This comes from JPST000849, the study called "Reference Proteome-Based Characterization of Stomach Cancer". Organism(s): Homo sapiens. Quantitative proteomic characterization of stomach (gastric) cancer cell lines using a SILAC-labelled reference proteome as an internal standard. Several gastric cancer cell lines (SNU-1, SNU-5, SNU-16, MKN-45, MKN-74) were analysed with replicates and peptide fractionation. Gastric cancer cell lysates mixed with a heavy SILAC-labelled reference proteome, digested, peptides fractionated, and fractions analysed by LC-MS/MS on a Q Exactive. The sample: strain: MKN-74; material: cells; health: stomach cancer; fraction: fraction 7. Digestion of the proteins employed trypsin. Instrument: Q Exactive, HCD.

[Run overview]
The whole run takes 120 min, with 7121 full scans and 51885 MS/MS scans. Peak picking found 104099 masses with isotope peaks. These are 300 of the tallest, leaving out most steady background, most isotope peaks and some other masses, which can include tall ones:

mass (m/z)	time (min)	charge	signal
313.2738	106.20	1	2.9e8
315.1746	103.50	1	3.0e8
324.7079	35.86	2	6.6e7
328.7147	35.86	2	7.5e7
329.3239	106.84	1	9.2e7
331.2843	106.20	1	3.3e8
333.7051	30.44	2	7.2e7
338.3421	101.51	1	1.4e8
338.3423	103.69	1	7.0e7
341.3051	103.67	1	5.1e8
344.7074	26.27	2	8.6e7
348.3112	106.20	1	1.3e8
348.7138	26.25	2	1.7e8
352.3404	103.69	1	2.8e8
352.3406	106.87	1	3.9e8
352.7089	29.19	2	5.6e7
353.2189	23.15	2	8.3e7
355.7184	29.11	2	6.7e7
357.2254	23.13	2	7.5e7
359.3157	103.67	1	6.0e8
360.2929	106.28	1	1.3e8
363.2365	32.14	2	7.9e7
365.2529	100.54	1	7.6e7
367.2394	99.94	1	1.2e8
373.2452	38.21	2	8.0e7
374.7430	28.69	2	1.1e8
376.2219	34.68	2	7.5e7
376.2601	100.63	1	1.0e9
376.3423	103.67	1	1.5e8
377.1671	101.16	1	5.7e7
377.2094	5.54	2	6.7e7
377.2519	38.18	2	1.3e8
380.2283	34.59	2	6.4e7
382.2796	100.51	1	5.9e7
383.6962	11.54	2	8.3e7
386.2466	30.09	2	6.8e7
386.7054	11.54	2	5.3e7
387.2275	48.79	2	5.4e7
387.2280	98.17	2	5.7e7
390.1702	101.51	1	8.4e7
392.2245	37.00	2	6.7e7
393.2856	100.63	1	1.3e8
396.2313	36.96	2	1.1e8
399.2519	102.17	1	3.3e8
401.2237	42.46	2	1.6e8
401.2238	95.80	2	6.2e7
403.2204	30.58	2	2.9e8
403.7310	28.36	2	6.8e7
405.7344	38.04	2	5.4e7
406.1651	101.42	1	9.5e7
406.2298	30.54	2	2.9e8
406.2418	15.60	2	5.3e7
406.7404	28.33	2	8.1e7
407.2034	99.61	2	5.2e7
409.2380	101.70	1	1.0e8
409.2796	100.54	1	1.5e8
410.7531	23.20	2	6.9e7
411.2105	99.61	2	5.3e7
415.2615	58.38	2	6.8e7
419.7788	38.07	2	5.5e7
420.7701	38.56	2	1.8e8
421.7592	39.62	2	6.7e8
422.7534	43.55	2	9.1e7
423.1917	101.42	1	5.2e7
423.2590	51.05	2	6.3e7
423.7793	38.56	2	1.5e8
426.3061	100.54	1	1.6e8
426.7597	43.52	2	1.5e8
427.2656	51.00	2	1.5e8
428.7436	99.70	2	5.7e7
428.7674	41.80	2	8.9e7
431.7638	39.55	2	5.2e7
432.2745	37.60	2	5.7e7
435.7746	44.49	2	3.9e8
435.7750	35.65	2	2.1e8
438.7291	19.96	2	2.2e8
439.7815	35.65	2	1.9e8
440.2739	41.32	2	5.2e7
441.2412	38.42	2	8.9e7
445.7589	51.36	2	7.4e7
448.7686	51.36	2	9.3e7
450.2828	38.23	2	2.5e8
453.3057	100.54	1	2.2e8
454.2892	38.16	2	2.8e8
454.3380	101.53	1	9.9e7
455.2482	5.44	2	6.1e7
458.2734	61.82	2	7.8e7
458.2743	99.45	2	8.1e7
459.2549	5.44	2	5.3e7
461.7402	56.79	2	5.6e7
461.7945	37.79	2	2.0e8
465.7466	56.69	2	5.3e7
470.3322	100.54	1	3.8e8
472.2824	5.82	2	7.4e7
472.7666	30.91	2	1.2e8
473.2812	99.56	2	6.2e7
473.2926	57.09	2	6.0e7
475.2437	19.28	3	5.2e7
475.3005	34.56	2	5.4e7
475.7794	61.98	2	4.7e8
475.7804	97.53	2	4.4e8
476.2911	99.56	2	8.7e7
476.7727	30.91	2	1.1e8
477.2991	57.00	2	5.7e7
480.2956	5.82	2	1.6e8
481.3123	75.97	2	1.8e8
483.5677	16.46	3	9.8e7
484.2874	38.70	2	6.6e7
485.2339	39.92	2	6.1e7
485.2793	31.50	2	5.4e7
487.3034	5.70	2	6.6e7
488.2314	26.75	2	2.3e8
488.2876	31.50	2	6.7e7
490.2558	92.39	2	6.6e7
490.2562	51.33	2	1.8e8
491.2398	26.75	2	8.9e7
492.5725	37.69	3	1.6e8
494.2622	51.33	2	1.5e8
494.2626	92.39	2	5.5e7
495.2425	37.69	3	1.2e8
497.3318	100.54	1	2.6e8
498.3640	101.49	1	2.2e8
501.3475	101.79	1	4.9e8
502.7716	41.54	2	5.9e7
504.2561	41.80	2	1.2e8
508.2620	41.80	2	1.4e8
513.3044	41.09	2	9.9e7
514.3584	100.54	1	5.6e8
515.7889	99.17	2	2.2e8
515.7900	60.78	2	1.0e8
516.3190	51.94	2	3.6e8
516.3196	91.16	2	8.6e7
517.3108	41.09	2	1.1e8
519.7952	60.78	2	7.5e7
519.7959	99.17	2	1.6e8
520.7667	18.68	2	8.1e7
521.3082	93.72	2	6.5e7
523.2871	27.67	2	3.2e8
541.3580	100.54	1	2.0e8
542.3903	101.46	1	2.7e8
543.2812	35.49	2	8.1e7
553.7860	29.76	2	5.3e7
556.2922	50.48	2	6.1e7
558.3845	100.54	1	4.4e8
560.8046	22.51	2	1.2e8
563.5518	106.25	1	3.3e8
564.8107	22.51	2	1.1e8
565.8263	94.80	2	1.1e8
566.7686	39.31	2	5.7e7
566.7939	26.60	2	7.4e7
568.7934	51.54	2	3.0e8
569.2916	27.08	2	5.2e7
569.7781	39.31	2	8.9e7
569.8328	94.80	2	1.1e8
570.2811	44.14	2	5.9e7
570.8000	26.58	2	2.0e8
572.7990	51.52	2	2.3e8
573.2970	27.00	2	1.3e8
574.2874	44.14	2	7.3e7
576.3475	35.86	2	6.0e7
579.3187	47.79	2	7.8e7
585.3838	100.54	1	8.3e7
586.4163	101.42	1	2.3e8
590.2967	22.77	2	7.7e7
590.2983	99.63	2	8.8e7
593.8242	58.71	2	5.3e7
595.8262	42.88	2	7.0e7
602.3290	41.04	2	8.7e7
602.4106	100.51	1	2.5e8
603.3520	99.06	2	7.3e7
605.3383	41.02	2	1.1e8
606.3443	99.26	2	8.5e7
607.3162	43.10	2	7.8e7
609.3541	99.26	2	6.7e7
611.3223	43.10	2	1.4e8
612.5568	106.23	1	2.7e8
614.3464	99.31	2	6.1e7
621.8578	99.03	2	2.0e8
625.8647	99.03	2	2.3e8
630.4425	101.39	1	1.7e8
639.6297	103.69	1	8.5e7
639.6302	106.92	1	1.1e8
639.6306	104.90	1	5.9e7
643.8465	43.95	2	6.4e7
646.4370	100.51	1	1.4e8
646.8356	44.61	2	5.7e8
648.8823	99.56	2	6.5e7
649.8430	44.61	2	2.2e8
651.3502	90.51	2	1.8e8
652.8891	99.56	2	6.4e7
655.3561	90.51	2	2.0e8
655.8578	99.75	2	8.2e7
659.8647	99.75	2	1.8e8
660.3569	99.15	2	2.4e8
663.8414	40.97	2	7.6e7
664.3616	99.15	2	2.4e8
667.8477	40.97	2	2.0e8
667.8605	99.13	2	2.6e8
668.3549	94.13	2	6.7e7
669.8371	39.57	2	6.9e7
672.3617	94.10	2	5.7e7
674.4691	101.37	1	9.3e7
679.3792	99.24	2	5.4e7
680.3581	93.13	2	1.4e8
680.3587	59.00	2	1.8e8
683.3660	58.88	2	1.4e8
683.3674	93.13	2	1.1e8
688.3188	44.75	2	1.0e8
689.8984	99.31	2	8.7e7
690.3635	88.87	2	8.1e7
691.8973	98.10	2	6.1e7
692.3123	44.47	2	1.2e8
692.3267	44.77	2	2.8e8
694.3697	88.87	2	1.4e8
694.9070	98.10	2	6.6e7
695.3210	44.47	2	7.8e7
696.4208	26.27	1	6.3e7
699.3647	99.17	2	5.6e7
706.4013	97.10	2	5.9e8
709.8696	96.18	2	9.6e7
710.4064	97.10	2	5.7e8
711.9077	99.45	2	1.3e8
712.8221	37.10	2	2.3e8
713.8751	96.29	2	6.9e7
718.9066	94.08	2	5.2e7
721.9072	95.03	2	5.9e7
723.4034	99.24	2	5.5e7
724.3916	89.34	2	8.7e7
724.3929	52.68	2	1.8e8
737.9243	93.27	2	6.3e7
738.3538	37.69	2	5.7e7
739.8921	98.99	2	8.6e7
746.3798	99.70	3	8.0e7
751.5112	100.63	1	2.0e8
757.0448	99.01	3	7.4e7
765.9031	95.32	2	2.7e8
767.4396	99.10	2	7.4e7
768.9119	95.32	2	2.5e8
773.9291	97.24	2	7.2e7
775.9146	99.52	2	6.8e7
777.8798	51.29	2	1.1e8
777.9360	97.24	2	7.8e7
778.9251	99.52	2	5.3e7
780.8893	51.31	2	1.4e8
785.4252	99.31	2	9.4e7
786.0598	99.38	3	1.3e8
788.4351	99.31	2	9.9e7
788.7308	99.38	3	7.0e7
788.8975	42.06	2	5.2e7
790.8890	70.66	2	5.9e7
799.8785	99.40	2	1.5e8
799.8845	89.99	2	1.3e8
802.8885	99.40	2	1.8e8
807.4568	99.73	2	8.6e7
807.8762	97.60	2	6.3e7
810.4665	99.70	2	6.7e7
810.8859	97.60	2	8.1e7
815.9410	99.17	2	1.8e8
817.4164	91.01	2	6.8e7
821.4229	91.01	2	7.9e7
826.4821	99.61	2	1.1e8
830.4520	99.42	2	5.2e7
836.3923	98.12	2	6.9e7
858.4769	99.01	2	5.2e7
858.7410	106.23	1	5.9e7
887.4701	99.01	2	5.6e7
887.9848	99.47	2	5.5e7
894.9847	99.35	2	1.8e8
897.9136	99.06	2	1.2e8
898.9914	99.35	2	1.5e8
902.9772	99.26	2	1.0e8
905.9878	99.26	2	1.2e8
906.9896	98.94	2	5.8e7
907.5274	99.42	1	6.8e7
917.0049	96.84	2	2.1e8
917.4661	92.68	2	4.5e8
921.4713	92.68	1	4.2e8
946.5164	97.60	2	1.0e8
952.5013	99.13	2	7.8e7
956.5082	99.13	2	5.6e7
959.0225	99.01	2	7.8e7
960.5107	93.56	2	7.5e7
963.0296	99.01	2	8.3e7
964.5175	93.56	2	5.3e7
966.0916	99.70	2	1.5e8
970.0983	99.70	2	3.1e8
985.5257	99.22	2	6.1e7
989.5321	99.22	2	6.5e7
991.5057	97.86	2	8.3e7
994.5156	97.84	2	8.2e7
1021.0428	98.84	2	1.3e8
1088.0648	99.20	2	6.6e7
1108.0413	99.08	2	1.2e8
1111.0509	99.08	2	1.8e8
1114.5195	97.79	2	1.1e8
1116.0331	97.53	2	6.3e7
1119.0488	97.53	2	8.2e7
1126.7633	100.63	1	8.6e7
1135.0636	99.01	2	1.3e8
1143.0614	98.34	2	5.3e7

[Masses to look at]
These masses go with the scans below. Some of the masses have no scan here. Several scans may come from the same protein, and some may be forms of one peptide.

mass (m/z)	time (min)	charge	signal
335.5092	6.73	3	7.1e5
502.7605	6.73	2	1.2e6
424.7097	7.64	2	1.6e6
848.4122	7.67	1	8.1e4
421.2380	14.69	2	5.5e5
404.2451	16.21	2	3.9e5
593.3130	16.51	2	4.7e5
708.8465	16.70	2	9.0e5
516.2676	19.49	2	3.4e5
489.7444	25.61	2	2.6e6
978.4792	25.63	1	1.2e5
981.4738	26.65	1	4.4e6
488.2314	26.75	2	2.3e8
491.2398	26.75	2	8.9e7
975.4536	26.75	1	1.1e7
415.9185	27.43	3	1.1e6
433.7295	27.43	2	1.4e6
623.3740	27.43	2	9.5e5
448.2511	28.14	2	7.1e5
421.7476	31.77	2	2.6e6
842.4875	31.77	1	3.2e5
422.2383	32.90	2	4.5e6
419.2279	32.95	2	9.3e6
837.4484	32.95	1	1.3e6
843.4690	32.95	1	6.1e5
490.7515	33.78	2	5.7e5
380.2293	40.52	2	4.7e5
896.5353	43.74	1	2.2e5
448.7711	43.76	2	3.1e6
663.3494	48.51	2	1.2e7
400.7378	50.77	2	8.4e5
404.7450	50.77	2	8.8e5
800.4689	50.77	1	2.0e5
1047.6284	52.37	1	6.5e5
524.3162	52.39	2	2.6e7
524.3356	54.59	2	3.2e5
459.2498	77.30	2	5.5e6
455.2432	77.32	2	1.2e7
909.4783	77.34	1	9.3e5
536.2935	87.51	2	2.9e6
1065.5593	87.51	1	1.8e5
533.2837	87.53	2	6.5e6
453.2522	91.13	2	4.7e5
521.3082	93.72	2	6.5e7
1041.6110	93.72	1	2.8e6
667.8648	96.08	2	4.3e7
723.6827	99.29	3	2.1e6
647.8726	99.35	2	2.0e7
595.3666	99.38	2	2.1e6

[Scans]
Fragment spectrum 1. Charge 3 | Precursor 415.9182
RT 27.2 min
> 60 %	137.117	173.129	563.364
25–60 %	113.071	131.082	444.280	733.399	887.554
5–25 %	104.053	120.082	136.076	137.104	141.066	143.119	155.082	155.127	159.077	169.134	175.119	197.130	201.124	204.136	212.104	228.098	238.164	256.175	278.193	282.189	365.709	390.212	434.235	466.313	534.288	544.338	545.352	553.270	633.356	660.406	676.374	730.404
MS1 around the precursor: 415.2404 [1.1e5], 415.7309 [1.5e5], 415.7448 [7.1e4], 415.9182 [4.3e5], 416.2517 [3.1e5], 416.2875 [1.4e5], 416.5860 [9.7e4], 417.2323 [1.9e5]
Best candidate: GTSISTK(+8)PPLTK(+8) (firm)
Source protein: Replication factor C subunit 4 (RFC4, P35249)
Marked peaks: {"131.08": "a2", "137.12": "y1-H2O", "141.07": "b2-H2O", "155.13": "y1", "159.08": "b2", "228.10": "b3-H2O", "238.16": "y2-H2O", "256.18": "y2", "282.19": "y5++", "444.28": "y8++", "466.31": "y4", "544.34": "y10++", "545.35": "y5-H2O", "563.36": "y5", "887.55": "y8"}

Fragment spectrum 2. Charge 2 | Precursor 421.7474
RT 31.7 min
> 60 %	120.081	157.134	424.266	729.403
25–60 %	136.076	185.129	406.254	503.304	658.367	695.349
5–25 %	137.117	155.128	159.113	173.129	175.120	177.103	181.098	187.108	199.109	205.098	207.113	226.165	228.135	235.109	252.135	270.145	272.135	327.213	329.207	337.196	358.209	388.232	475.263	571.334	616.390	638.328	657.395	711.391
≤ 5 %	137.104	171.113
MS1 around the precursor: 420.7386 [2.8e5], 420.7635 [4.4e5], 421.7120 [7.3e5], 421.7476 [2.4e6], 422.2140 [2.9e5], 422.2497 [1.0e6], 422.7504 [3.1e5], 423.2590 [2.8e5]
Best candidate: IASFPTAK(+8) (firm)
Source protein: G-rich sequence factor 1 (GRSF1, Q12849)
Marked peaks: {"120.08": "Imm-F", "137.12": "y1-H2O", "155.13": "y1", "157.13": "a2", "171.11": "int PT-CO", "181.10": "int PT-H2O", "185.13": "b2", "199.11": "int PT", "207.11": "int SF-CO", "226.17": "y2", "235.11": "int SF", "252.14": "int PTA-H2O", "270.15": "int PTA", "327.21": "y3", "406.25": "y4-H2O", "424.27": "y4", "571.33": "y5", "658.37": "y6", "711.39": "y7-H2O", "729.40": "y7"}

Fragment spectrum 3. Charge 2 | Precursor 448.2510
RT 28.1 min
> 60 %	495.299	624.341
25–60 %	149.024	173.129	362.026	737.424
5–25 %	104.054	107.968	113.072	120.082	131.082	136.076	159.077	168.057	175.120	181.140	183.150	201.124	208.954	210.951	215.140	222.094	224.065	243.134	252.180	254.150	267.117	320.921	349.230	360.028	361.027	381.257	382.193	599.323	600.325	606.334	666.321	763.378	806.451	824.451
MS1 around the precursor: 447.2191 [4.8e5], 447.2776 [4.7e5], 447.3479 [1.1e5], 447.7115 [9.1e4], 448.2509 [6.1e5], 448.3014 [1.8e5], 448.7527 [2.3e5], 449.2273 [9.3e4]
Best candidate: ASLENSLR(+6) (firm)
Source protein: Keratin, type I cytoskeletal 18 (KRT18, P05783) (or a close relative)
Marked peaks: {"131.08": "a2", "159.08": "b2", "173.13": "int SL-CO", "181.14": "y1", "201.12": "int SL", "215.14": "int LE-CO", "243.13": "int LE", "254.15": "b3-H2O", "381.26": "y3", "495.30": "y4", "606.33": "y5-H2O", "624.34": "y5", "737.42": "y6", "806.45": "y7-H2O", "824.45": "y7"}

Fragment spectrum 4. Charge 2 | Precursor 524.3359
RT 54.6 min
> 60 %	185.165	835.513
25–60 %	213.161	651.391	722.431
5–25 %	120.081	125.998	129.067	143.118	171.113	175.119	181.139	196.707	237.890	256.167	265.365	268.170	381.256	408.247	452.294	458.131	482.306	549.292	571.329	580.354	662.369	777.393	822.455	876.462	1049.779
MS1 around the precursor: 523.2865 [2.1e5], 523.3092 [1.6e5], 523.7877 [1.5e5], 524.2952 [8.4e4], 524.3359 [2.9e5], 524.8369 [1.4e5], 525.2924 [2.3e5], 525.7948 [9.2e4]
Best candidate: IVLAAQAISR(+6) (firm)
Source protein: Translation initiation factor eIF2B subunit delta (EIF2B4, Q9UI10)
Marked peaks: {"181.14": "y1", "185.17": "a2", "213.16": "b2", "256.17": "int LAA", "268.17": "y2", "381.26": "y3", "452.29": "y4", "580.35": "y5", "651.39": "y6", "722.43": "y7", "835.51": "y8"}

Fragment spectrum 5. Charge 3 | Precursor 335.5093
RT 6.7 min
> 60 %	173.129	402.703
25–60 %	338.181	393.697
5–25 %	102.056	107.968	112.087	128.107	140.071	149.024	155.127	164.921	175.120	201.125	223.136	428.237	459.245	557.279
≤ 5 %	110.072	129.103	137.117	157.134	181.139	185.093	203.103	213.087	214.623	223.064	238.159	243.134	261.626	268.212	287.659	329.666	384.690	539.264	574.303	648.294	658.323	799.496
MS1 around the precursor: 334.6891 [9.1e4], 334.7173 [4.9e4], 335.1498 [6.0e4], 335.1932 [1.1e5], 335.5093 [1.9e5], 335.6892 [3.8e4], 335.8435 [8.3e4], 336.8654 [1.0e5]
Best candidate: SLETENRR (firm)
Source protein: Keratin, type I cytoskeletal 18 (KRT18, P05783) (or a close relative)
Marked peaks: {"102.06": "Imm-E", "112.09": "Imm-R-NH3", "173.13": "a2", "175.12": "y1", "201.13": "b2", "214.62": "y3-NH3++", "223.14": "y3++", "243.13": "int LE", "287.66": "y4++", "329.67": "y5-NH3++", "338.18": "y5++", "393.70": "y6-H2O++", "402.70": "y6++", "428.24": "y3-NH3", "459.25": "y7++", "557.28": "y4-NH3", "574.30": "y4", "658.32": "y5-NH3"}

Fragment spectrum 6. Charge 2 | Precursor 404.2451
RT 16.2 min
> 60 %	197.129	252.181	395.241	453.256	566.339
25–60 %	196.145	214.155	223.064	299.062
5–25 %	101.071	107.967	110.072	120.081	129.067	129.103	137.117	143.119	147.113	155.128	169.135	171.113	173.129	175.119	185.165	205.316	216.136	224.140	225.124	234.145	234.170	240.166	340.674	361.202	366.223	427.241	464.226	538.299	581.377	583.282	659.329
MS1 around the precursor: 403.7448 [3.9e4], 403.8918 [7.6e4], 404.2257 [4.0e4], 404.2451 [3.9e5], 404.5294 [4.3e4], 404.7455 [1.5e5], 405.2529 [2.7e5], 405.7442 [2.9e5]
Best candidate: QILSNPK(+8) (firm)
Source protein: N-alpha-acetyltransferase 15, NatA auxiliary subunit (NAA15, Q9BXJ9)
Marked peaks: {"101.07": "a1", "137.12": "y1-H2O", "155.13": "y1", "214.16": "a2", "224.14": "b2-H2O", "225.12": "b2-NH3", "234.17": "y2-H2O", "252.18": "y2", "366.22": "y3", "395.24": "parent-H2O++", "453.26": "y4", "538.30": "b5-H2O", "566.34": "y5"}

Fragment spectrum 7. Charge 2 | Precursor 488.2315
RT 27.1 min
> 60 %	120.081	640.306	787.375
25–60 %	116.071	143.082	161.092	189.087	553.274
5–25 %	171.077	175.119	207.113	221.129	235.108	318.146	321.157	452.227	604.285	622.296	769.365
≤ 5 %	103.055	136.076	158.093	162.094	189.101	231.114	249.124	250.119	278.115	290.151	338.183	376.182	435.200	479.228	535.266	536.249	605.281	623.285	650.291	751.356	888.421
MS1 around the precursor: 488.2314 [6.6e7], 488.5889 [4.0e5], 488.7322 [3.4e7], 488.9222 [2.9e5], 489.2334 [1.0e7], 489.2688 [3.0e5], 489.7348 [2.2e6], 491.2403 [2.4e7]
Best candidate: STFSTNYR (firm)
Source protein: Keratin, type I cytoskeletal 18 (KRT18, P05783) (or a close relative)
Marked peaks: {"120.08": "Imm-F", "136.08": "Imm-Y", "158.09": "y1-NH3", "161.09": "a2", "162.09": "a2 13C", "171.08": "b2-H2O", "175.12": "y1", "189.09": "b2", "207.11": "int FS-CO", "221.13": "int TF-CO", "231.11": "int TF-H2O", "235.11": "int FS", "249.12": "int TF", "250.12": "int NY-CO", "278.12": "int NY", "318.15": "b3-H2O", "321.16": "y2-NH3", "338.18": "y2", "435.20": "y3-NH3", "452.23": "y3", "479.23": "parent-H2O++", "535.27": "y4-H2O", "536.25": "y4-NH3", "553.27": "y4", "622.30": "y5-H2O", "623.29": "y5-NH3", "640.31": "y5", "769.37": "y6-H2O", "787.38": "y6", "888.42": "y7"}

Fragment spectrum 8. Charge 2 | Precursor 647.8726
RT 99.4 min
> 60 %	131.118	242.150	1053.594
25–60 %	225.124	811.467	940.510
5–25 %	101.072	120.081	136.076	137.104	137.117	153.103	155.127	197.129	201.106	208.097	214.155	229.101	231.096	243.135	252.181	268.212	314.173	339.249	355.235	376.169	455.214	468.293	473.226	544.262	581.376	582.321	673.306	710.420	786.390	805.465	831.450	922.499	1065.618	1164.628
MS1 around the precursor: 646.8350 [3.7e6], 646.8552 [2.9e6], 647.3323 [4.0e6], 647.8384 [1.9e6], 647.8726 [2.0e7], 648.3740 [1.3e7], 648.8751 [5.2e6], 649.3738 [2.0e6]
Best candidate: LQLETEIEALK(+8) (firm)
Source protein: Keratin, type I cytoskeletal 18 (KRT18, P05783) (or a close relative)
Marked peaks: {"101.07": "Imm-Q", "137.12": "y1-H2O", "155.13": "y1", "214.16": "a2", "225.12": "b2-NH3", "231.10": "int ET", "242.15": "b2", "243.14": "int LE", "268.21": "y2", "314.17": "int IEA", "339.25": "y3", "355.24": "b3", "468.29": "y4", "473.23": "int LETE", "581.38": "y5", "582.32": "y10-H2O++", "710.42": "y6", "811.47": "y7", "922.50": "y8-H2O", "940.51": "y8", "1053.59": "y9", "1164.63": "y10-NH3"}

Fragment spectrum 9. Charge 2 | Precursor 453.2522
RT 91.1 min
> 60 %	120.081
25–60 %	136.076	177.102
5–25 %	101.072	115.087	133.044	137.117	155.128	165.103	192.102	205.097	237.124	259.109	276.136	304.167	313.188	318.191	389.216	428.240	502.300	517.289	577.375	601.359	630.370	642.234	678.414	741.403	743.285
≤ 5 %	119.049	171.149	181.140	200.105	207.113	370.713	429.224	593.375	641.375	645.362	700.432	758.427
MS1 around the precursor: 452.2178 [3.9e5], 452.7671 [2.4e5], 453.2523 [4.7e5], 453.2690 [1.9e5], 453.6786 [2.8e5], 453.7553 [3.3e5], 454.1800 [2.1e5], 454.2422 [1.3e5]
Best candidate: FQIAQYK(+8) (firm)
Source protein: Thymidine kinase, cytosolic (TK1, P04183)
Marked peaks: {"101.07": "Imm-Q", "120.08": "Imm-F", "136.08": "Imm-Y", "137.12": "y1-H2O", "155.13": "y1", "200.11": "int AQ", "259.11": "b2-NH3", "276.14": "b2", "313.19": "int QIA", "318.19": "y2", "389.22": "b3", "428.24": "y3-H2O", "429.22": "y3-NH3", "517.29": "y4", "630.37": "y5", "741.40": "y6-NH3", "758.43": "y6"}

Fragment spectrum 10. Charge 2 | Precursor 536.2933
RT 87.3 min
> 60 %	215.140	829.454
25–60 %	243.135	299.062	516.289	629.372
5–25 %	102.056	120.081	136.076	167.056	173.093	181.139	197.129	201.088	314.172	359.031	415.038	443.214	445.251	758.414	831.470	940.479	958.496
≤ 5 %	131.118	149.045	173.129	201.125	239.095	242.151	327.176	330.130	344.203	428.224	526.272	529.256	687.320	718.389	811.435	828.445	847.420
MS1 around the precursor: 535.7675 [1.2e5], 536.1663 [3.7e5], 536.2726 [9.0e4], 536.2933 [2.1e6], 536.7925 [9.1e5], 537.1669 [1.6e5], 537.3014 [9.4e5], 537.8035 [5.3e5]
Best candidate: LEAEIATYR(+6) (firm)
Source protein: Keratin, type I cytoskeletal 18 (KRT18, P05783) (or a close relative)
Marked peaks: {"102.06": "Imm-E", "136.08": "Imm-Y", "173.09": "int AT", "181.14": "y1", "201.09": "int EA", "215.14": "a2", "243.14": "b2", "314.17": "b3", "327.18": "y2-NH3", "330.13": "int EAE", "344.20": "y2", "428.22": "y3-NH3", "443.21": "b4", "445.25": "y3", "516.29": "y4", "629.37": "y5", "758.41": "y6", "811.44": "y7-H2O", "829.45": "y7", "940.48": "y8-H2O", "958.50": "y8"}

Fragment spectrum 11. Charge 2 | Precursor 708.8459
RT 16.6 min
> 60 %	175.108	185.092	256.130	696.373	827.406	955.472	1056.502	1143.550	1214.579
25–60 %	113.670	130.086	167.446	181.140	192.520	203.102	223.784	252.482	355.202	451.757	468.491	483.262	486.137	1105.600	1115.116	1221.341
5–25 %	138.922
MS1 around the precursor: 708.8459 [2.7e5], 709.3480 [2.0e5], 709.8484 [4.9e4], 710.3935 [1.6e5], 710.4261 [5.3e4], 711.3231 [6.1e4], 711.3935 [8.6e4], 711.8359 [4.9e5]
Best candidate: TTASTQMNVQSSR(+6) (firm)
Source protein: Kinesin-like protein KIF21A (KIF21A, Q7Z4S6) (or a close relative)
Marked peaks: {"175.11": "a2", "181.14": "y1", "185.09": "b2-H2O", "203.10": "b2", "256.13": "b3-H2O", "355.20": "y3", "483.26": "y4", "696.37": "y6", "827.41": "y7", "955.47": "y8", "1143.55": "y10", "1214.58": "y11"}

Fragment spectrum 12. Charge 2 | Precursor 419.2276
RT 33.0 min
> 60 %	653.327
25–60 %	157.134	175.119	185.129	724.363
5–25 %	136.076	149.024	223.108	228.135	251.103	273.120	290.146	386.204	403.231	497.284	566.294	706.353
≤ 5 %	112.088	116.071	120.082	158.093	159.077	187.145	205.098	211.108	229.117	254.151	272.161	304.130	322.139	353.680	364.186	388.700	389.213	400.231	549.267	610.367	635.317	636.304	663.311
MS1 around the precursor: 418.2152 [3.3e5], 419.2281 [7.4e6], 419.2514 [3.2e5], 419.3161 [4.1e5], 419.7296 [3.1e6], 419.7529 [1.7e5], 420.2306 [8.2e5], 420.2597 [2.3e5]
Best candidate: LASYLDR (firm)
Source protein: Keratin, type I cytoskeletal 18 (KRT18, P05783) (or a close relative)
Marked peaks: {"112.09": "Imm-R-NH3", "136.08": "Imm-Y", "157.13": "a2", "158.09": "y1-NH3", "159.08": "int AS", "175.12": "y1", "185.13": "b2", "223.11": "int SY-CO", "229.12": "int LD", "251.10": "int SY", "254.15": "b3-H2O", "272.16": "b3", "273.12": "y2-NH3", "290.15": "y2", "304.13": "int ASY-H2O", "322.14": "int ASY", "353.68": "y6-H2O++", "364.19": "int SYL", "386.20": "y3-NH3", "403.23": "y3", "549.27": "y4-NH3", "566.29": "y4", "635.32": "y5-H2O", "636.30": "y5-NH3", "653.33": "y5", "706.35": "y6-H2O", "724.36": "y6"}

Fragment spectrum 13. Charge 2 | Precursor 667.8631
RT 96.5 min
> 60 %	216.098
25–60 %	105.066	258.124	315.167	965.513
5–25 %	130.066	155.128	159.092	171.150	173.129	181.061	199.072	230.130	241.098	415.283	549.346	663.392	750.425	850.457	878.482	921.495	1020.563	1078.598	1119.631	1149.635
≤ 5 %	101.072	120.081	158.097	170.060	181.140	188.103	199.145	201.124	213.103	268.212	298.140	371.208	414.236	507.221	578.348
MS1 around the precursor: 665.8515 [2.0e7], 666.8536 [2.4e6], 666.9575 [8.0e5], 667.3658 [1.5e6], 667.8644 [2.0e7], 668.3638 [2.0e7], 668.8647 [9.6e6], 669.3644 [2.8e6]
Best candidate: SQVVAGTNYFIK(+8) (firm)
Source protein: Cystatin-B (CSTB, P04080)
Marked peaks: {"101.07": "Imm-Q", "120.08": "Imm-F", "155.13": "y1", "171.15": "int VV-CO", "188.10": "a2", "199.07": "b2-NH3", "199.15": "int VV", "216.10": "b2", "268.21": "y2", "298.14": "b3-NH3", "315.17": "b3", "414.24": "b4", "415.28": "y3", "578.35": "y4", "850.46": "y7", "921.50": "y8", "1020.56": "y9", "1119.63": "y10"}

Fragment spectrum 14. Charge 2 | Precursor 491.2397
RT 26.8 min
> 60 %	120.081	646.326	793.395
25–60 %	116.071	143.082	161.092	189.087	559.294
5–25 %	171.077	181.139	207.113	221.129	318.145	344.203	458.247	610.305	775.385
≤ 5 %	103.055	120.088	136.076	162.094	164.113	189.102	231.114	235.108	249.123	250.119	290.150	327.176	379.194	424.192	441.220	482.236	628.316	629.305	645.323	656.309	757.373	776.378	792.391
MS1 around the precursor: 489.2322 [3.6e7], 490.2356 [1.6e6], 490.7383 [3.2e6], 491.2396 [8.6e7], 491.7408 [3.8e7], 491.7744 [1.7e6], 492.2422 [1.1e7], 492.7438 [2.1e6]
Against scan 7, the neutral mass is about 6.02 Da heavier. Shared peaks include scan 7's b2. Shifted by that mass: that scan's y1 to 181.14, y2 to 344.20, y3 to 458.25, y4 to 559.29, y5 to 646.33.
Best candidate: STFSTNYR(+6) (firm)
Source protein: Keratin, type I cytoskeletal 18 (KRT18, P05783) (or a close relative)
Marked peaks: {"120.08": "Imm-F", "136.08": "Imm-Y", "161.09": "a2", "162.09": "a2 13C", "164.11": "y1-NH3", "171.08": "b2-H2O", "181.14": "y1", "189.09": "b2", "207.11": "int FS-CO", "221.13": "int TF-CO", "231.11": "int TF-H2O", "235.11": "int FS", "249.12": "int TF", "318.15": "b3-H2O", "327.18": "y2-NH3", "344.20": "y2", "441.22": "y3-NH3", "458.25": "y3", "482.24": "parent-H2O++", "559.29": "y4", "628.32": "y5-H2O", "629.31": "y5-NH3", "646.33": "y5", "775.39": "y6-H2O", "793.40": "y6"}

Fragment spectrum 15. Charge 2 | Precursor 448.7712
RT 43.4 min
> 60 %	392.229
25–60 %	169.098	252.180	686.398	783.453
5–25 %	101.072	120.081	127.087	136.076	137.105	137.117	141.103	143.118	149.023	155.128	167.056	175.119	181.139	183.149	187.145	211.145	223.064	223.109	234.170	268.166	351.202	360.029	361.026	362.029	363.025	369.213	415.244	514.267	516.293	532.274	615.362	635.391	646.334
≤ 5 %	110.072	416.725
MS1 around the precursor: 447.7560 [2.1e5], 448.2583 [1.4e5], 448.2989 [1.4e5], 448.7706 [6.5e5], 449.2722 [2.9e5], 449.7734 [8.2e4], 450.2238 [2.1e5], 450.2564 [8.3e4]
Best candidate: IPAVTYPK(+8) (firm)
Source protein: tRNA methyltransferase 10 homolog C (TRMT10C, Q7L0Y3)
Marked peaks: {"136.08": "Imm-Y", "137.12": "y1-H2O", "141.10": "int PA-CO", "155.13": "y1", "169.10": "int PA", "183.15": "a2", "211.15": "b2", "234.17": "y2-H2O", "252.18": "y2", "268.17": "int PAV", "369.21": "int PAVT", "392.23": "y7++", "415.24": "y3", "516.29": "y4", "615.36": "y5", "686.40": "y6", "783.45": "y7"}

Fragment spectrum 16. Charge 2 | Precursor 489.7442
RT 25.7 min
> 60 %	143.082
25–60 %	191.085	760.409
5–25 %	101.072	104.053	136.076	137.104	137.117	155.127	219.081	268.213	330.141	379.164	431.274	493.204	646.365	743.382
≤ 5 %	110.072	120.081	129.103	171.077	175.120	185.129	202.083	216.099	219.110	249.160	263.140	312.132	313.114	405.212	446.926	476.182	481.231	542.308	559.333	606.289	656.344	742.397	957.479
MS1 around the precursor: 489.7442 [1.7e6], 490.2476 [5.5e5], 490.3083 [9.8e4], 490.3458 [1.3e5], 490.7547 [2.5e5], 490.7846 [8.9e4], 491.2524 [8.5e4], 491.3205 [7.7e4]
Best candidate: SMNSQYLK(+8) (firm)
Source protein: Lysosomal protective protein (CTSA, P10619)
Marked peaks: {"101.07": "Imm-Q", "104.05": "Imm-M", "136.08": "Imm-Y", "137.12": "y1-H2O", "155.13": "y1", "191.09": "a2", "202.08": "int NS", "216.10": "int SQ", "219.08": "b2", "268.21": "y2", "312.13": "int NSQ-H2O", "330.14": "int NSQ", "379.16": "int SQY", "405.21": "int QYL", "431.27": "y3", "481.23": "parent-NH3++", "493.20": "int NSQY", "542.31": "y4-NH3", "559.33": "y4", "646.37": "y5", "742.40": "y6-H2O", "743.38": "y6-NH3", "760.41": "y6"}

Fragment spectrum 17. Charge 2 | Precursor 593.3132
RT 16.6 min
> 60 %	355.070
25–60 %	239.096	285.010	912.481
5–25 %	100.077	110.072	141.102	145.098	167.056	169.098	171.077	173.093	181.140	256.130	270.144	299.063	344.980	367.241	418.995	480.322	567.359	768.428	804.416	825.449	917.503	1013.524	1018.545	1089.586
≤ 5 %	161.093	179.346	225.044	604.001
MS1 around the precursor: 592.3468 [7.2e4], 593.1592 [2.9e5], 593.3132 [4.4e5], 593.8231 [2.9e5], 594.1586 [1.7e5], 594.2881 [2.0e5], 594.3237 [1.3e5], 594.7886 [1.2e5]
Best candidate: ATTSGSNSISVR(+6) (firm)
Source protein: Ankyrin repeat and LEM domain-containing protein 2 (ANKLE2, Q86XL3)
Marked peaks: {"145.10": "a2", "173.09": "b2", "181.14": "y1", "256.13": "b3-H2O", "367.24": "y3", "480.32": "y4", "567.36": "y5", "768.43": "y7", "825.45": "y8", "912.48": "y9", "1013.52": "y10"}

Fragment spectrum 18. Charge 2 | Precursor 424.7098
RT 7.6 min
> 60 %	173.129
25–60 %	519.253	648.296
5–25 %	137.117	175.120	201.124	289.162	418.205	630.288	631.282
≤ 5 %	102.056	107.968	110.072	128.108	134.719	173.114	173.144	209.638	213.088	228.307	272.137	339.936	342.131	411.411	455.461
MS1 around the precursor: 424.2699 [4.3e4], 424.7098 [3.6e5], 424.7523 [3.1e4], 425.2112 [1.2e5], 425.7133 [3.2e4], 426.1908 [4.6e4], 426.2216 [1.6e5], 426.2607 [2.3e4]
Compared with scan 5, this peptide measures about 156.10 Da lighter. Shared peaks include scan 5's b2 and y1. Shifted by that mass: that scan's y4 to 418.21 (y3 here).
Best candidate: SLETENR (firm)
Source protein: Keratin, type I cytoskeletal 18 (KRT18, P05783) (or a close relative)
Marked peaks: {"102.06": "Imm-E", "173.13": "a2", "175.12": "y1", "201.12": "b2", "272.14": "y2-NH3", "289.16": "y2", "418.21": "y3", "519.25": "y4", "630.29": "y5-H2O", "648.30": "y5"}

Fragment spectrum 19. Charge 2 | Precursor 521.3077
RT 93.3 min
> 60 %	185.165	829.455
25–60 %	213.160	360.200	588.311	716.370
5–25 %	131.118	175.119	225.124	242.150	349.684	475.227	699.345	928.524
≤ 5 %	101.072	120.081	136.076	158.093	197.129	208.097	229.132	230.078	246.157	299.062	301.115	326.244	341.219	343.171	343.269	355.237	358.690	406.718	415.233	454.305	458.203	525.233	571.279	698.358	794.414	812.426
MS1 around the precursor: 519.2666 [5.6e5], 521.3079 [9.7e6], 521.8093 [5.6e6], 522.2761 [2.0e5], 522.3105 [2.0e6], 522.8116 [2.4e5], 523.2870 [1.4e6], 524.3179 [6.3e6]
Best candidate: IVLQIDNAR (firm)
Source protein: Keratin, type I cytoskeletal 18 (KRT18, P05783) (or a close relative)
Marked peaks: {"101.07": "Imm-Q", "158.09": "y1-NH3", "175.12": "y1", "185.17": "a2", "213.16": "b2", "229.13": "y2-NH3", "230.08": "int DN", "242.15": "int LQ", "246.16": "y2", "301.12": "int DNA", "326.24": "b3", "341.22": "int VLQ", "343.17": "y3-NH3", "349.68": "y6-H2O++", "355.24": "int LQI", "358.69": "y6++", "360.20": "y3", "406.72": "y7-NH3++", "415.23": "y7++", "454.31": "b4", "458.20": "y4-NH3", "475.23": "y4", "571.28": "y5-NH3", "588.31": "y5", "698.36": "y6-H2O", "699.35": "y6-NH3", "716.37": "y6", "812.43": "y7-NH3", "829.46": "y7", "928.52": "y8"}

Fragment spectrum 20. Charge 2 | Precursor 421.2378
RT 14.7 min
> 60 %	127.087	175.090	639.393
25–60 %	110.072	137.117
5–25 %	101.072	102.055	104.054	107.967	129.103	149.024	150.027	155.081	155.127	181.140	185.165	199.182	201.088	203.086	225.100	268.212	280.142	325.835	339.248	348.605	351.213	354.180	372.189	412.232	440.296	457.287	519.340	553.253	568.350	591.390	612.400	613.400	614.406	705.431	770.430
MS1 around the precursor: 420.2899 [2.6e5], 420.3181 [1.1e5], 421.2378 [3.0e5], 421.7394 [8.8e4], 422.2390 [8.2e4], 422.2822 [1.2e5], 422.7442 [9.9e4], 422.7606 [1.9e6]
Best candidate: AMAQTAIK(+8) (firm)
Source protein: CUGBP Elav-like family member 1 (CELF1, Q92879)
Marked peaks: {"101.07": "Imm-Q", "104.05": "Imm-M", "137.12": "y1-H2O", "155.13": "y1", "175.09": "a2", "203.09": "b2", "268.21": "y2", "339.25": "y3", "372.19": "int AQTA", "412.23": "parent-H2O++", "440.30": "y4", "568.35": "y5", "639.39": "y6", "770.43": "y7"}

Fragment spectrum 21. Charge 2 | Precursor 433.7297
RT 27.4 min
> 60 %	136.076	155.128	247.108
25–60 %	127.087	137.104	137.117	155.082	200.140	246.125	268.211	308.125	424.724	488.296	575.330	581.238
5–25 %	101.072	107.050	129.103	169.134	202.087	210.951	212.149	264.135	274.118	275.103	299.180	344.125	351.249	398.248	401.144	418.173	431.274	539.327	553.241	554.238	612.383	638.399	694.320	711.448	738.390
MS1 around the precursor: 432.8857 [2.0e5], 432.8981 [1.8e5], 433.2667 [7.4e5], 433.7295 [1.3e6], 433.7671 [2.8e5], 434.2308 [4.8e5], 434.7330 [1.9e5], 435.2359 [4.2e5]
Best candidate: QYSGYLK(+8) (firm)
Source protein: Lysosomal protective protein (CTSA, P10619)
Marked peaks: {"101.07": "a1", "136.08": "Imm-Y", "137.12": "y1-H2O", "155.13": "y1", "264.14": "a2", "268.21": "y2", "274.12": "b2-H2O", "275.10": "b2-NH3", "308.13": "int YSG", "418.17": "b4-H2O", "424.72": "parent-H2O++", "431.27": "y3", "488.30": "y4", "575.33": "y5", "581.24": "b5-H2O", "694.32": "b6-H2O", "738.39": "y6"}

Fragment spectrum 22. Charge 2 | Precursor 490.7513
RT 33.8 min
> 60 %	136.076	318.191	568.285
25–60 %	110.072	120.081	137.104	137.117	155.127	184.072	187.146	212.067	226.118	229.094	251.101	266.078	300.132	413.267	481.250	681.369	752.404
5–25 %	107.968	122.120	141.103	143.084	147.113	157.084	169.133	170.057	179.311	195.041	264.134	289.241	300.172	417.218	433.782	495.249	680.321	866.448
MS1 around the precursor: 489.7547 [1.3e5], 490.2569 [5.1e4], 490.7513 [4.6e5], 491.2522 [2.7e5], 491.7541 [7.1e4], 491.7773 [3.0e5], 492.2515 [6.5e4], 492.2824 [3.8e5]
Best candidate: NNALSYYK(+8) (firm)
Source protein: Ceramide transfer protein (CERT1, Q9Y5P4)
Marked peaks: {"136.08": "Imm-Y", "137.12": "y1-H2O", "155.13": "y1", "212.07": "b2-NH3", "229.09": "b2", "251.10": "int SY", "300.13": "b3", "318.19": "y2", "481.25": "y3", "568.29": "y4", "681.37": "y5", "752.40": "y6", "866.45": "y7"}

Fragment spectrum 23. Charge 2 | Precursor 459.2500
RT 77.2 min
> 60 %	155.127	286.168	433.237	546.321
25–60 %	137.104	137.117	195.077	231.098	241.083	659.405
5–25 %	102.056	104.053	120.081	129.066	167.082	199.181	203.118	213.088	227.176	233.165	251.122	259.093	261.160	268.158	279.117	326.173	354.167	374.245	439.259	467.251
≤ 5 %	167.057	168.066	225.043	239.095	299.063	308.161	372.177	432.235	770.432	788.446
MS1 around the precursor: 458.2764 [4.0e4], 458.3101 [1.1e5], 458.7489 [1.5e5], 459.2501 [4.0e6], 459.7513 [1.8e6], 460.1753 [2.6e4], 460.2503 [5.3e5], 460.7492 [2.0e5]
Best candidate: EELLFMK(+8) (firm)
Source protein: Keratin, type I cytoskeletal 18 (KRT18, P05783) (or a close relative)
Marked peaks: {"102.06": "a1", "104.05": "Imm-M", "120.08": "Imm-F", "137.12": "y1-H2O", "155.13": "y1", "199.18": "int LL-CO", "227.18": "int LL", "231.10": "a2", "233.17": "int LF-CO", "241.08": "b2-H2O", "251.12": "int FM-CO", "259.09": "b2", "261.16": "int LF", "268.16": "y2-H2O", "279.12": "int FM", "286.17": "y2", "354.17": "b3-H2O", "372.18": "b3", "374.25": "int LLF", "433.24": "y3", "467.25": "b4-H2O", "546.32": "y4", "659.41": "y5", "770.43": "y6-H2O", "788.45": "y6"}

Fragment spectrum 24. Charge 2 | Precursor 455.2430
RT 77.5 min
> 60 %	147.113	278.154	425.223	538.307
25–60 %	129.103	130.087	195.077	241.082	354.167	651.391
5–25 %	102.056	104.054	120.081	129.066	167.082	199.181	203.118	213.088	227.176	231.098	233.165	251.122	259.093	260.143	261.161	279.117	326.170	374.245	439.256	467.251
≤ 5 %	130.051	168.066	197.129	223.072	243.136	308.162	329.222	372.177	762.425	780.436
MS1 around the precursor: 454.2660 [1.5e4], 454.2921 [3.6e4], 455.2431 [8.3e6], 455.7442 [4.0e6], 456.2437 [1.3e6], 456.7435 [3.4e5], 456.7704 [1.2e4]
Compared with scan 23, the neutral mass is about 8.01 Da lighter. The peaks in common include that scan's b2 and b3. Shifted by that mass: that scan's y1 to 147.11, y2 to 278.15, y3 to 425.22, y4 to 538.31, y5 to 651.39.
Best candidate: EELLFMK (firm)
Source protein: Keratin, type I cytoskeletal 18 (KRT18, P05783) (or a close relative)
Marked peaks: {"102.06": "a1", "104.05": "Imm-M", "120.08": "Imm-F", "129.10": "y1-H2O", "130.09": "y1-NH3", "147.11": "y1", "199.18": "int LL-CO", "227.18": "int LL", "231.10": "a2", "233.17": "int LF-CO", "241.08": "b2-H2O", "243.14": "int EL", "251.12": "int FM-CO", "259.09": "b2", "260.14": "y2-H2O", "261.16": "int LF", "278.15": "y2", "279.12": "int FM", "354.17": "b3-H2O", "372.18": "b3", "374.25": "int LLF", "425.22": "y3", "467.25": "b4-H2O", "538.31": "y4", "651.39": "y5", "762.43": "y6-H2O", "780.44": "y6"}

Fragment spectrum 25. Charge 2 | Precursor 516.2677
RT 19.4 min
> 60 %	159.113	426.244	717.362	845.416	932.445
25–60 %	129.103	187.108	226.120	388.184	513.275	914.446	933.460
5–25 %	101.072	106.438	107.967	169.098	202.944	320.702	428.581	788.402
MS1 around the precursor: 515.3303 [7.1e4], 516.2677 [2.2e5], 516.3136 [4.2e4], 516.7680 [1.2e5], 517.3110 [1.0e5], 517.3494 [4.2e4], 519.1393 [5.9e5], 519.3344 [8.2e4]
Best candidate: VSGAGFSPSSK(+8) (firm)
Source protein: 182 kDa tankyrase-1-binding protein (TNKS1BP1, Q9C0C2)
Marked peaks: {"159.11": "a2", "169.10": "b2-H2O", "187.11": "b2", "226.12": "b3-H2O", "426.24": "y4", "513.28": "y5", "717.36": "y7", "788.40": "y8", "845.42": "y9", "914.45": "y10-H2O", "932.45": "y10"}

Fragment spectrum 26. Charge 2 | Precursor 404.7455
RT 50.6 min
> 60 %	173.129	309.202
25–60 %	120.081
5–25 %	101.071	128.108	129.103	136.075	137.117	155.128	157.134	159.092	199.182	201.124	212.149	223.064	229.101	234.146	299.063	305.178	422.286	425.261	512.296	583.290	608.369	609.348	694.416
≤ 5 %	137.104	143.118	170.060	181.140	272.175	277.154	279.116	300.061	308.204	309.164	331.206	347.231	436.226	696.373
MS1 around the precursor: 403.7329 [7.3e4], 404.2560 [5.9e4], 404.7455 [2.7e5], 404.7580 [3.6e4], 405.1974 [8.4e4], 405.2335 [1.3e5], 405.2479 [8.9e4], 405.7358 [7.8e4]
Best candidate: TVWLPGK(+8) (firm)
Source protein: Protein transport protein Sec16A (SEC16A, O15027)
Marked peaks: {"137.12": "y1-H2O", "155.13": "y1", "159.09": "Imm-W", "173.13": "a2", "201.12": "b2", "212.15": "y2", "309.20": "y3", "422.29": "y4", "608.37": "y5"}

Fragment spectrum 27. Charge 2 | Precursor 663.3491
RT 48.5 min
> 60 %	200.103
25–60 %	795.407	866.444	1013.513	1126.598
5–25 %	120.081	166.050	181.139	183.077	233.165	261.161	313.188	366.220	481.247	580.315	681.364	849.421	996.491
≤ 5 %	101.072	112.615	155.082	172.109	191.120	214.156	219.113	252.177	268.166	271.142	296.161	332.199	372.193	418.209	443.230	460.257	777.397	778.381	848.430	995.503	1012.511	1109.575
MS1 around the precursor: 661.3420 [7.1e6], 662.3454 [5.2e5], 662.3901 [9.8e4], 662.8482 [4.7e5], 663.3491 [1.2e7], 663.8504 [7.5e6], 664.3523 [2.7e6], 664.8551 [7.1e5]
Best candidate: AQIFANTVDNAR(+6) (firm)
Source protein: Keratin, type I cytoskeletal 18 (KRT18, P05783) (or a close relative)
Marked peaks: {"101.07": "Imm-Q", "120.08": "Imm-F", "172.11": "a2", "181.14": "y1", "183.08": "b2-NH3", "191.12": "int FA-CO", "200.10": "b2", "219.11": "int FA", "233.17": "int IF-CO", "252.18": "y2", "261.16": "int IF", "296.16": "b3-NH3", "313.19": "b3", "332.20": "int IFA", "366.22": "y3", "443.23": "b4-NH3", "460.26": "b4", "481.25": "y4", "580.32": "y5", "681.36": "y6", "777.40": "y7-H2O", "778.38": "y7-NH3", "795.41": "y7", "848.43": "y8-H2O", "849.42": "y8-NH3", "866.44": "y8", "995.50": "y9-H2O", "996.49": "y9-NH3", "1013.51": "y9", "1109.58": "y10-NH3", "1126.60": "y10"}

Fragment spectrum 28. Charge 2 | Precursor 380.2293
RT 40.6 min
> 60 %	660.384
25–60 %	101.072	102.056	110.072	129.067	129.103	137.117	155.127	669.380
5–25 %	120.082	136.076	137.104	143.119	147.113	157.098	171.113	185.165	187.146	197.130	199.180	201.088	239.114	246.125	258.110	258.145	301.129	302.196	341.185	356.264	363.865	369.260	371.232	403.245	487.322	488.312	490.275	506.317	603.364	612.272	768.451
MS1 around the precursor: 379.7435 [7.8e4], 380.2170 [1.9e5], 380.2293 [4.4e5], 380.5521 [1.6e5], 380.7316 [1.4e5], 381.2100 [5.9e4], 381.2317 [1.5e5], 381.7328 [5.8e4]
Best candidate: VGLSTFK(+8) (firm)
Source protein: WD repeat-containing protein 44 (WDR44, Q5JSH3)
Marked peaks: {"120.08": "Imm-F", "129.10": "a2", "137.12": "y1-H2O", "155.13": "y1", "157.10": "b2", "258.15": "int GLS", "302.20": "y2", "403.25": "y3", "490.28": "y4", "603.36": "y5", "660.38": "y6"}

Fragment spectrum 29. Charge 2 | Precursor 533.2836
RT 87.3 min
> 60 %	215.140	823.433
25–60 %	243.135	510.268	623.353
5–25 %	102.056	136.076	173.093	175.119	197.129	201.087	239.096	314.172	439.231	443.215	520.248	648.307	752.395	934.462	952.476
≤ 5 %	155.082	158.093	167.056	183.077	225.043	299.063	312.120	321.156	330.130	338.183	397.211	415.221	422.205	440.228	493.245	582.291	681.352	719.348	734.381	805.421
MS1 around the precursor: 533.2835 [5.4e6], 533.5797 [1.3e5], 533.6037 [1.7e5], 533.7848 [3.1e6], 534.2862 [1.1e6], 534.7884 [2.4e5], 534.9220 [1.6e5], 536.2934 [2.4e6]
Relative to scan 10, this peptide measures about 6.02 Da lighter. Recurring here: scan 10's b2, b3 and b4. Shifted by that mass: that scan's y1 to 175.12, y2 to 338.18, y3 to 439.23, y4 to 510.27, y5 to 623.35.
Best candidate: LEAEIATYR (firm)
Source protein: Keratin, type I cytoskeletal 18 (KRT18, P05783) (or a close relative)
Marked peaks: {"102.06": "Imm-E", "136.08": "Imm-Y", "155.08": "int AT-H2O", "158.09": "y1-NH3", "173.09": "int AT", "175.12": "y1", "183.08": "int EA-H2O", "201.09": "int EA", "215.14": "a2", "243.14": "b2", "312.12": "int EAE-H2O", "314.17": "b3", "321.16": "y2-NH3", "330.13": "int EAE", "338.18": "y2", "415.22": "a4", "422.21": "y3-NH3", "439.23": "y3", "443.22": "b4", "493.25": "y4-NH3", "510.27": "y4", "623.35": "y5", "734.38": "y6-H2O", "752.40": "y6", "805.42": "y7-H2O", "823.43": "y7", "934.46": "y8-H2O", "952.48": "y8"}

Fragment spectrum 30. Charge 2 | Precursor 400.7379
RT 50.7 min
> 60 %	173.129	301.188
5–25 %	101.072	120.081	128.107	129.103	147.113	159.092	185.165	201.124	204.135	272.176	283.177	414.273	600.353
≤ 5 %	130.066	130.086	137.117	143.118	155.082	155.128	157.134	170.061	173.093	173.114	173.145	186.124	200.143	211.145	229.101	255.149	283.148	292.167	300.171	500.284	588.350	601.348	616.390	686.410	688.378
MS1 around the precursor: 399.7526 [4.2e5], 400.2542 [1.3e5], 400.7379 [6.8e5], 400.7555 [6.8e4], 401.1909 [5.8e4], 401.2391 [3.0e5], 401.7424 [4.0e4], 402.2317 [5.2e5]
Relative to scan 26, this peptide measures about 8.02 Da lighter. Recurring here: scan 26's b2. Shifted by that mass: that scan's y1 to 147.11, y2 to 204.14, y3 to 301.19, y4 to 414.27, y5 to 600.35.
Best candidate: TVWLPGK (firm)
Source protein: Protein transport protein Sec16A (SEC16A, O15027)
Marked peaks: {"129.10": "y1-H2O", "130.09": "y1-NH3", "147.11": "y1", "155.08": "int PG", "159.09": "Imm-W", "173.13": "a2", "186.12": "y2-H2O", "201.12": "b2", "204.14": "y2", "211.15": "int LP", "272.18": "int WL-CO", "283.18": "y3-H2O", "292.17": "y5-NH3++", "300.17": "int WL", "301.19": "y3", "414.27": "y4", "500.28": "b4", "600.35": "y5"}

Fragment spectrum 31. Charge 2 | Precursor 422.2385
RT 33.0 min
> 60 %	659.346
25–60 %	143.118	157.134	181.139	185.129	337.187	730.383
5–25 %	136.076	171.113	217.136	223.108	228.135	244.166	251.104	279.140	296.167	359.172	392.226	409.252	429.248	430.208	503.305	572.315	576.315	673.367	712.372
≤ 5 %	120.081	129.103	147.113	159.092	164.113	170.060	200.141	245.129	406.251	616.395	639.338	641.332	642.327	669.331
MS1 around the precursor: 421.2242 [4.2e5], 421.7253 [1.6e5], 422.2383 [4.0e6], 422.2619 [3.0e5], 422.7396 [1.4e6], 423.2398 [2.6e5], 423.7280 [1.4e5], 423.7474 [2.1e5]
Relative to scan 12, the neutral mass is about 6.02 Da heavier. Shared peaks include scan 12's b2. Moved by the same mass: scan 12's y1 to 181.14, y2 to 296.17, y3 to 409.25, y4 to 572.32, y5 to 659.35.
Best candidate: LASYLDR(+6) (firm)
Source protein: Keratin, type I cytoskeletal 18 (KRT18, P05783) (or a close relative)
Marked peaks: {"136.08": "Imm-Y", "157.13": "a2", "164.11": "y1-NH3", "181.14": "y1", "185.13": "b2", "223.11": "int SY-CO", "244.17": "a3", "251.10": "int SY", "279.14": "y2-NH3", "296.17": "y2", "392.23": "y3-NH3", "409.25": "y3", "572.32": "y4", "641.33": "y5-H2O", "659.35": "y5", "712.37": "y6-H2O", "730.38": "y6"}

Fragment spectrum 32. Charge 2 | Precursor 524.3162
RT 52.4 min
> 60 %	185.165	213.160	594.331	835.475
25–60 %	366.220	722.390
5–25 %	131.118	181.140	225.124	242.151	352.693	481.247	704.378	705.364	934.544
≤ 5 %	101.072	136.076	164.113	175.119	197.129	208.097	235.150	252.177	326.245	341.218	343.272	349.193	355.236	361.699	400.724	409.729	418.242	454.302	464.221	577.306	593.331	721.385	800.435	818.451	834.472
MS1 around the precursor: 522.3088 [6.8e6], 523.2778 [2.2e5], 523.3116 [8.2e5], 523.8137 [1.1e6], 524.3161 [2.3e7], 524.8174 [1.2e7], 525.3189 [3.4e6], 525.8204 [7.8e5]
Compared with scan 19, this peptide measures about 6.02 Da heavier. The peaks in common include that scan's b2, b3 and b4. Moved by the same mass: scan 19's y1 to 181.14, y2 to 252.18, y3 to 366.22, y4 to 481.25, y5 to 594.33.
Best candidate: IVLQIDNAR(+6) (firm)
Source protein: Keratin, type I cytoskeletal 18 (KRT18, P05783) (or a close relative)
Marked peaks: {"101.07": "Imm-Q", "164.11": "y1-NH3", "181.14": "y1", "185.17": "a2", "213.16": "b2", "235.15": "y2-NH3", "242.15": "int LQ", "252.18": "y2", "326.25": "b3", "341.22": "int VLQ", "349.19": "y3-NH3", "352.69": "y6-H2O++", "355.24": "int LQI", "361.70": "y6++", "366.22": "y3", "409.73": "y7-NH3++", "418.24": "y7++", "454.30": "b4", "464.22": "y4-NH3", "481.25": "y4", "577.31": "y5-NH3", "594.33": "y5", "704.38": "y6-H2O", "705.36": "y6-NH3", "722.39": "y6", "818.45": "y7-NH3", "835.48": "y7", "934.54": "y8"}

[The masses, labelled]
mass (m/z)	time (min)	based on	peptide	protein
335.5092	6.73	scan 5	SLETENRR	KRT18 (or a close relative)
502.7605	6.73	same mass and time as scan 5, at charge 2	SLETENRR	KRT18 (or a close relative)
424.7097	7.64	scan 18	SLETENR	KRT18 (or a close relative)
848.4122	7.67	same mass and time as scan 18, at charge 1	SLETENR	KRT18 (or a close relative)
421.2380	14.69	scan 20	AMAQTAIK(+8)	CELF1
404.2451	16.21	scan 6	QILSNPK(+8)	NAA15
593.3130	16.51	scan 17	ATTSGSNSISVR(+6)	ANKLE2
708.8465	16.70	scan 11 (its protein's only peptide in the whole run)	TTASTQMNVQSSR(+6)	KIF21A (or a close relative) (rests on one peptide)
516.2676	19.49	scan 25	VSGAGFSPSSK(+8)	TNKS1BP1
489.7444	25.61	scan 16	SMNSQYLK(+8)	CTSA
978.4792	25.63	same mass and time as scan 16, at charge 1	SMNSQYLK(+8)	CTSA
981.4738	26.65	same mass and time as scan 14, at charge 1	STFSTNYR(+6)	KRT18 (or a close relative)
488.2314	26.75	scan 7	STFSTNYR	KRT18 (or a close relative)
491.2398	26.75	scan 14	STFSTNYR(+6)	KRT18 (or a close relative)
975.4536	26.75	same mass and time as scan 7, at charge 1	STFSTNYR	KRT18 (or a close relative)
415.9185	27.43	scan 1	GTSISTK(+8)PPLTK(+8)	RFC4
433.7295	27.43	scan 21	QYSGYLK(+8)	CTSA
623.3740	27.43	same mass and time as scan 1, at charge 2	GTSISTK(+8)PPLTK(+8)	RFC4
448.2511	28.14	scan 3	ASLENSLR(+6)	KRT18 (or a close relative)
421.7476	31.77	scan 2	IASFPTAK(+8)	GRSF1
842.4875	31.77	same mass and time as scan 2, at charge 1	IASFPTAK(+8)	GRSF1
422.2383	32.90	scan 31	LASYLDR(+6)	KRT18 (or a close relative)
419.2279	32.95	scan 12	LASYLDR	KRT18 (or a close relative)
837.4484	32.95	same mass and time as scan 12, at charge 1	LASYLDR	KRT18 (or a close relative)
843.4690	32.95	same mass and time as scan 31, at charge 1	LASYLDR(+6)	KRT18 (or a close relative)
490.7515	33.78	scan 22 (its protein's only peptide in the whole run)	NNALSYYK(+8)	CERT1 (rests on one peptide)
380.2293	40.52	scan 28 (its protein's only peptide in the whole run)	VGLSTFK(+8)	WDR44 (rests on one peptide)
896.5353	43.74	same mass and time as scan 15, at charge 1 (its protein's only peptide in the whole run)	IPAVTYPK(+8)	TRMT10C (rests on one peptide)
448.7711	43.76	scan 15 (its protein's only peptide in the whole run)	IPAVTYPK(+8)	TRMT10C (rests on one peptide)
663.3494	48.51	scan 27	AQIFANTVDNAR(+6)	KRT18 (or a close relative)
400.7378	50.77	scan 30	TVWLPGK	SEC16A
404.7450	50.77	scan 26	TVWLPGK(+8)	SEC16A
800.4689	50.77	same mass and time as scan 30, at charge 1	TVWLPGK	SEC16A
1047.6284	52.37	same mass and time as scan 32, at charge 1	IVLQIDNAR(+6)	KRT18 (or a close relative)
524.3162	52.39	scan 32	IVLQIDNAR(+6)	KRT18 (or a close relative)
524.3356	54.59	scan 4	IVLAAQAISR(+6)	EIF2B4
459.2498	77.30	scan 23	EELLFMK(+8)	KRT18 (or a close relative)
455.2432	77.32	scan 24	EELLFMK	KRT18 (or a close relative)
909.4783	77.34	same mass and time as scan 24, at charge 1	EELLFMK	KRT18 (or a close relative)
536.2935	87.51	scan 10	LEAEIATYR(+6)	KRT18 (or a close relative)
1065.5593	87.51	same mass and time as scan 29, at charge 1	LEAEIATYR	KRT18 (or a close relative)
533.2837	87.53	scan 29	LEAEIATYR	KRT18 (or a close relative)
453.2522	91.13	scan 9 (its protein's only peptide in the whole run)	FQIAQYK(+8)	TK1 (rests on one peptide)
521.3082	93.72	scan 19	IVLQIDNAR	KRT18 (or a close relative)
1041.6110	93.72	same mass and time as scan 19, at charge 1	IVLQIDNAR	KRT18 (or a close relative)
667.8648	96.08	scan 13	SQVVAGTNYFIK(+8)	CSTB
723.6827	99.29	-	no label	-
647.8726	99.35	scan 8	LQLETEIEALK(+8)	KRT18 (or a close relative)
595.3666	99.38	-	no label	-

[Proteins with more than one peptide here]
- Scans 3, 5, 7, 8, 10, 12, 14, 18, 19, 23, 24, 27, 29, 31 and 32: 10 peptides of Keratin, type I cytoskeletal 18 (KRT18, P05783). These scans cover residues 7-14, 91-97, 100-107, 138-158, 197-214, 318-325 and 373-381 of its 430 residues. 1 of the peptides could also come from a close relative.
- Scans 16 and 21: 2 peptides of Lysosomal protective protein (CTSA, P10619). These scans cover residues 49-55 and 376-383 of its 480 residues.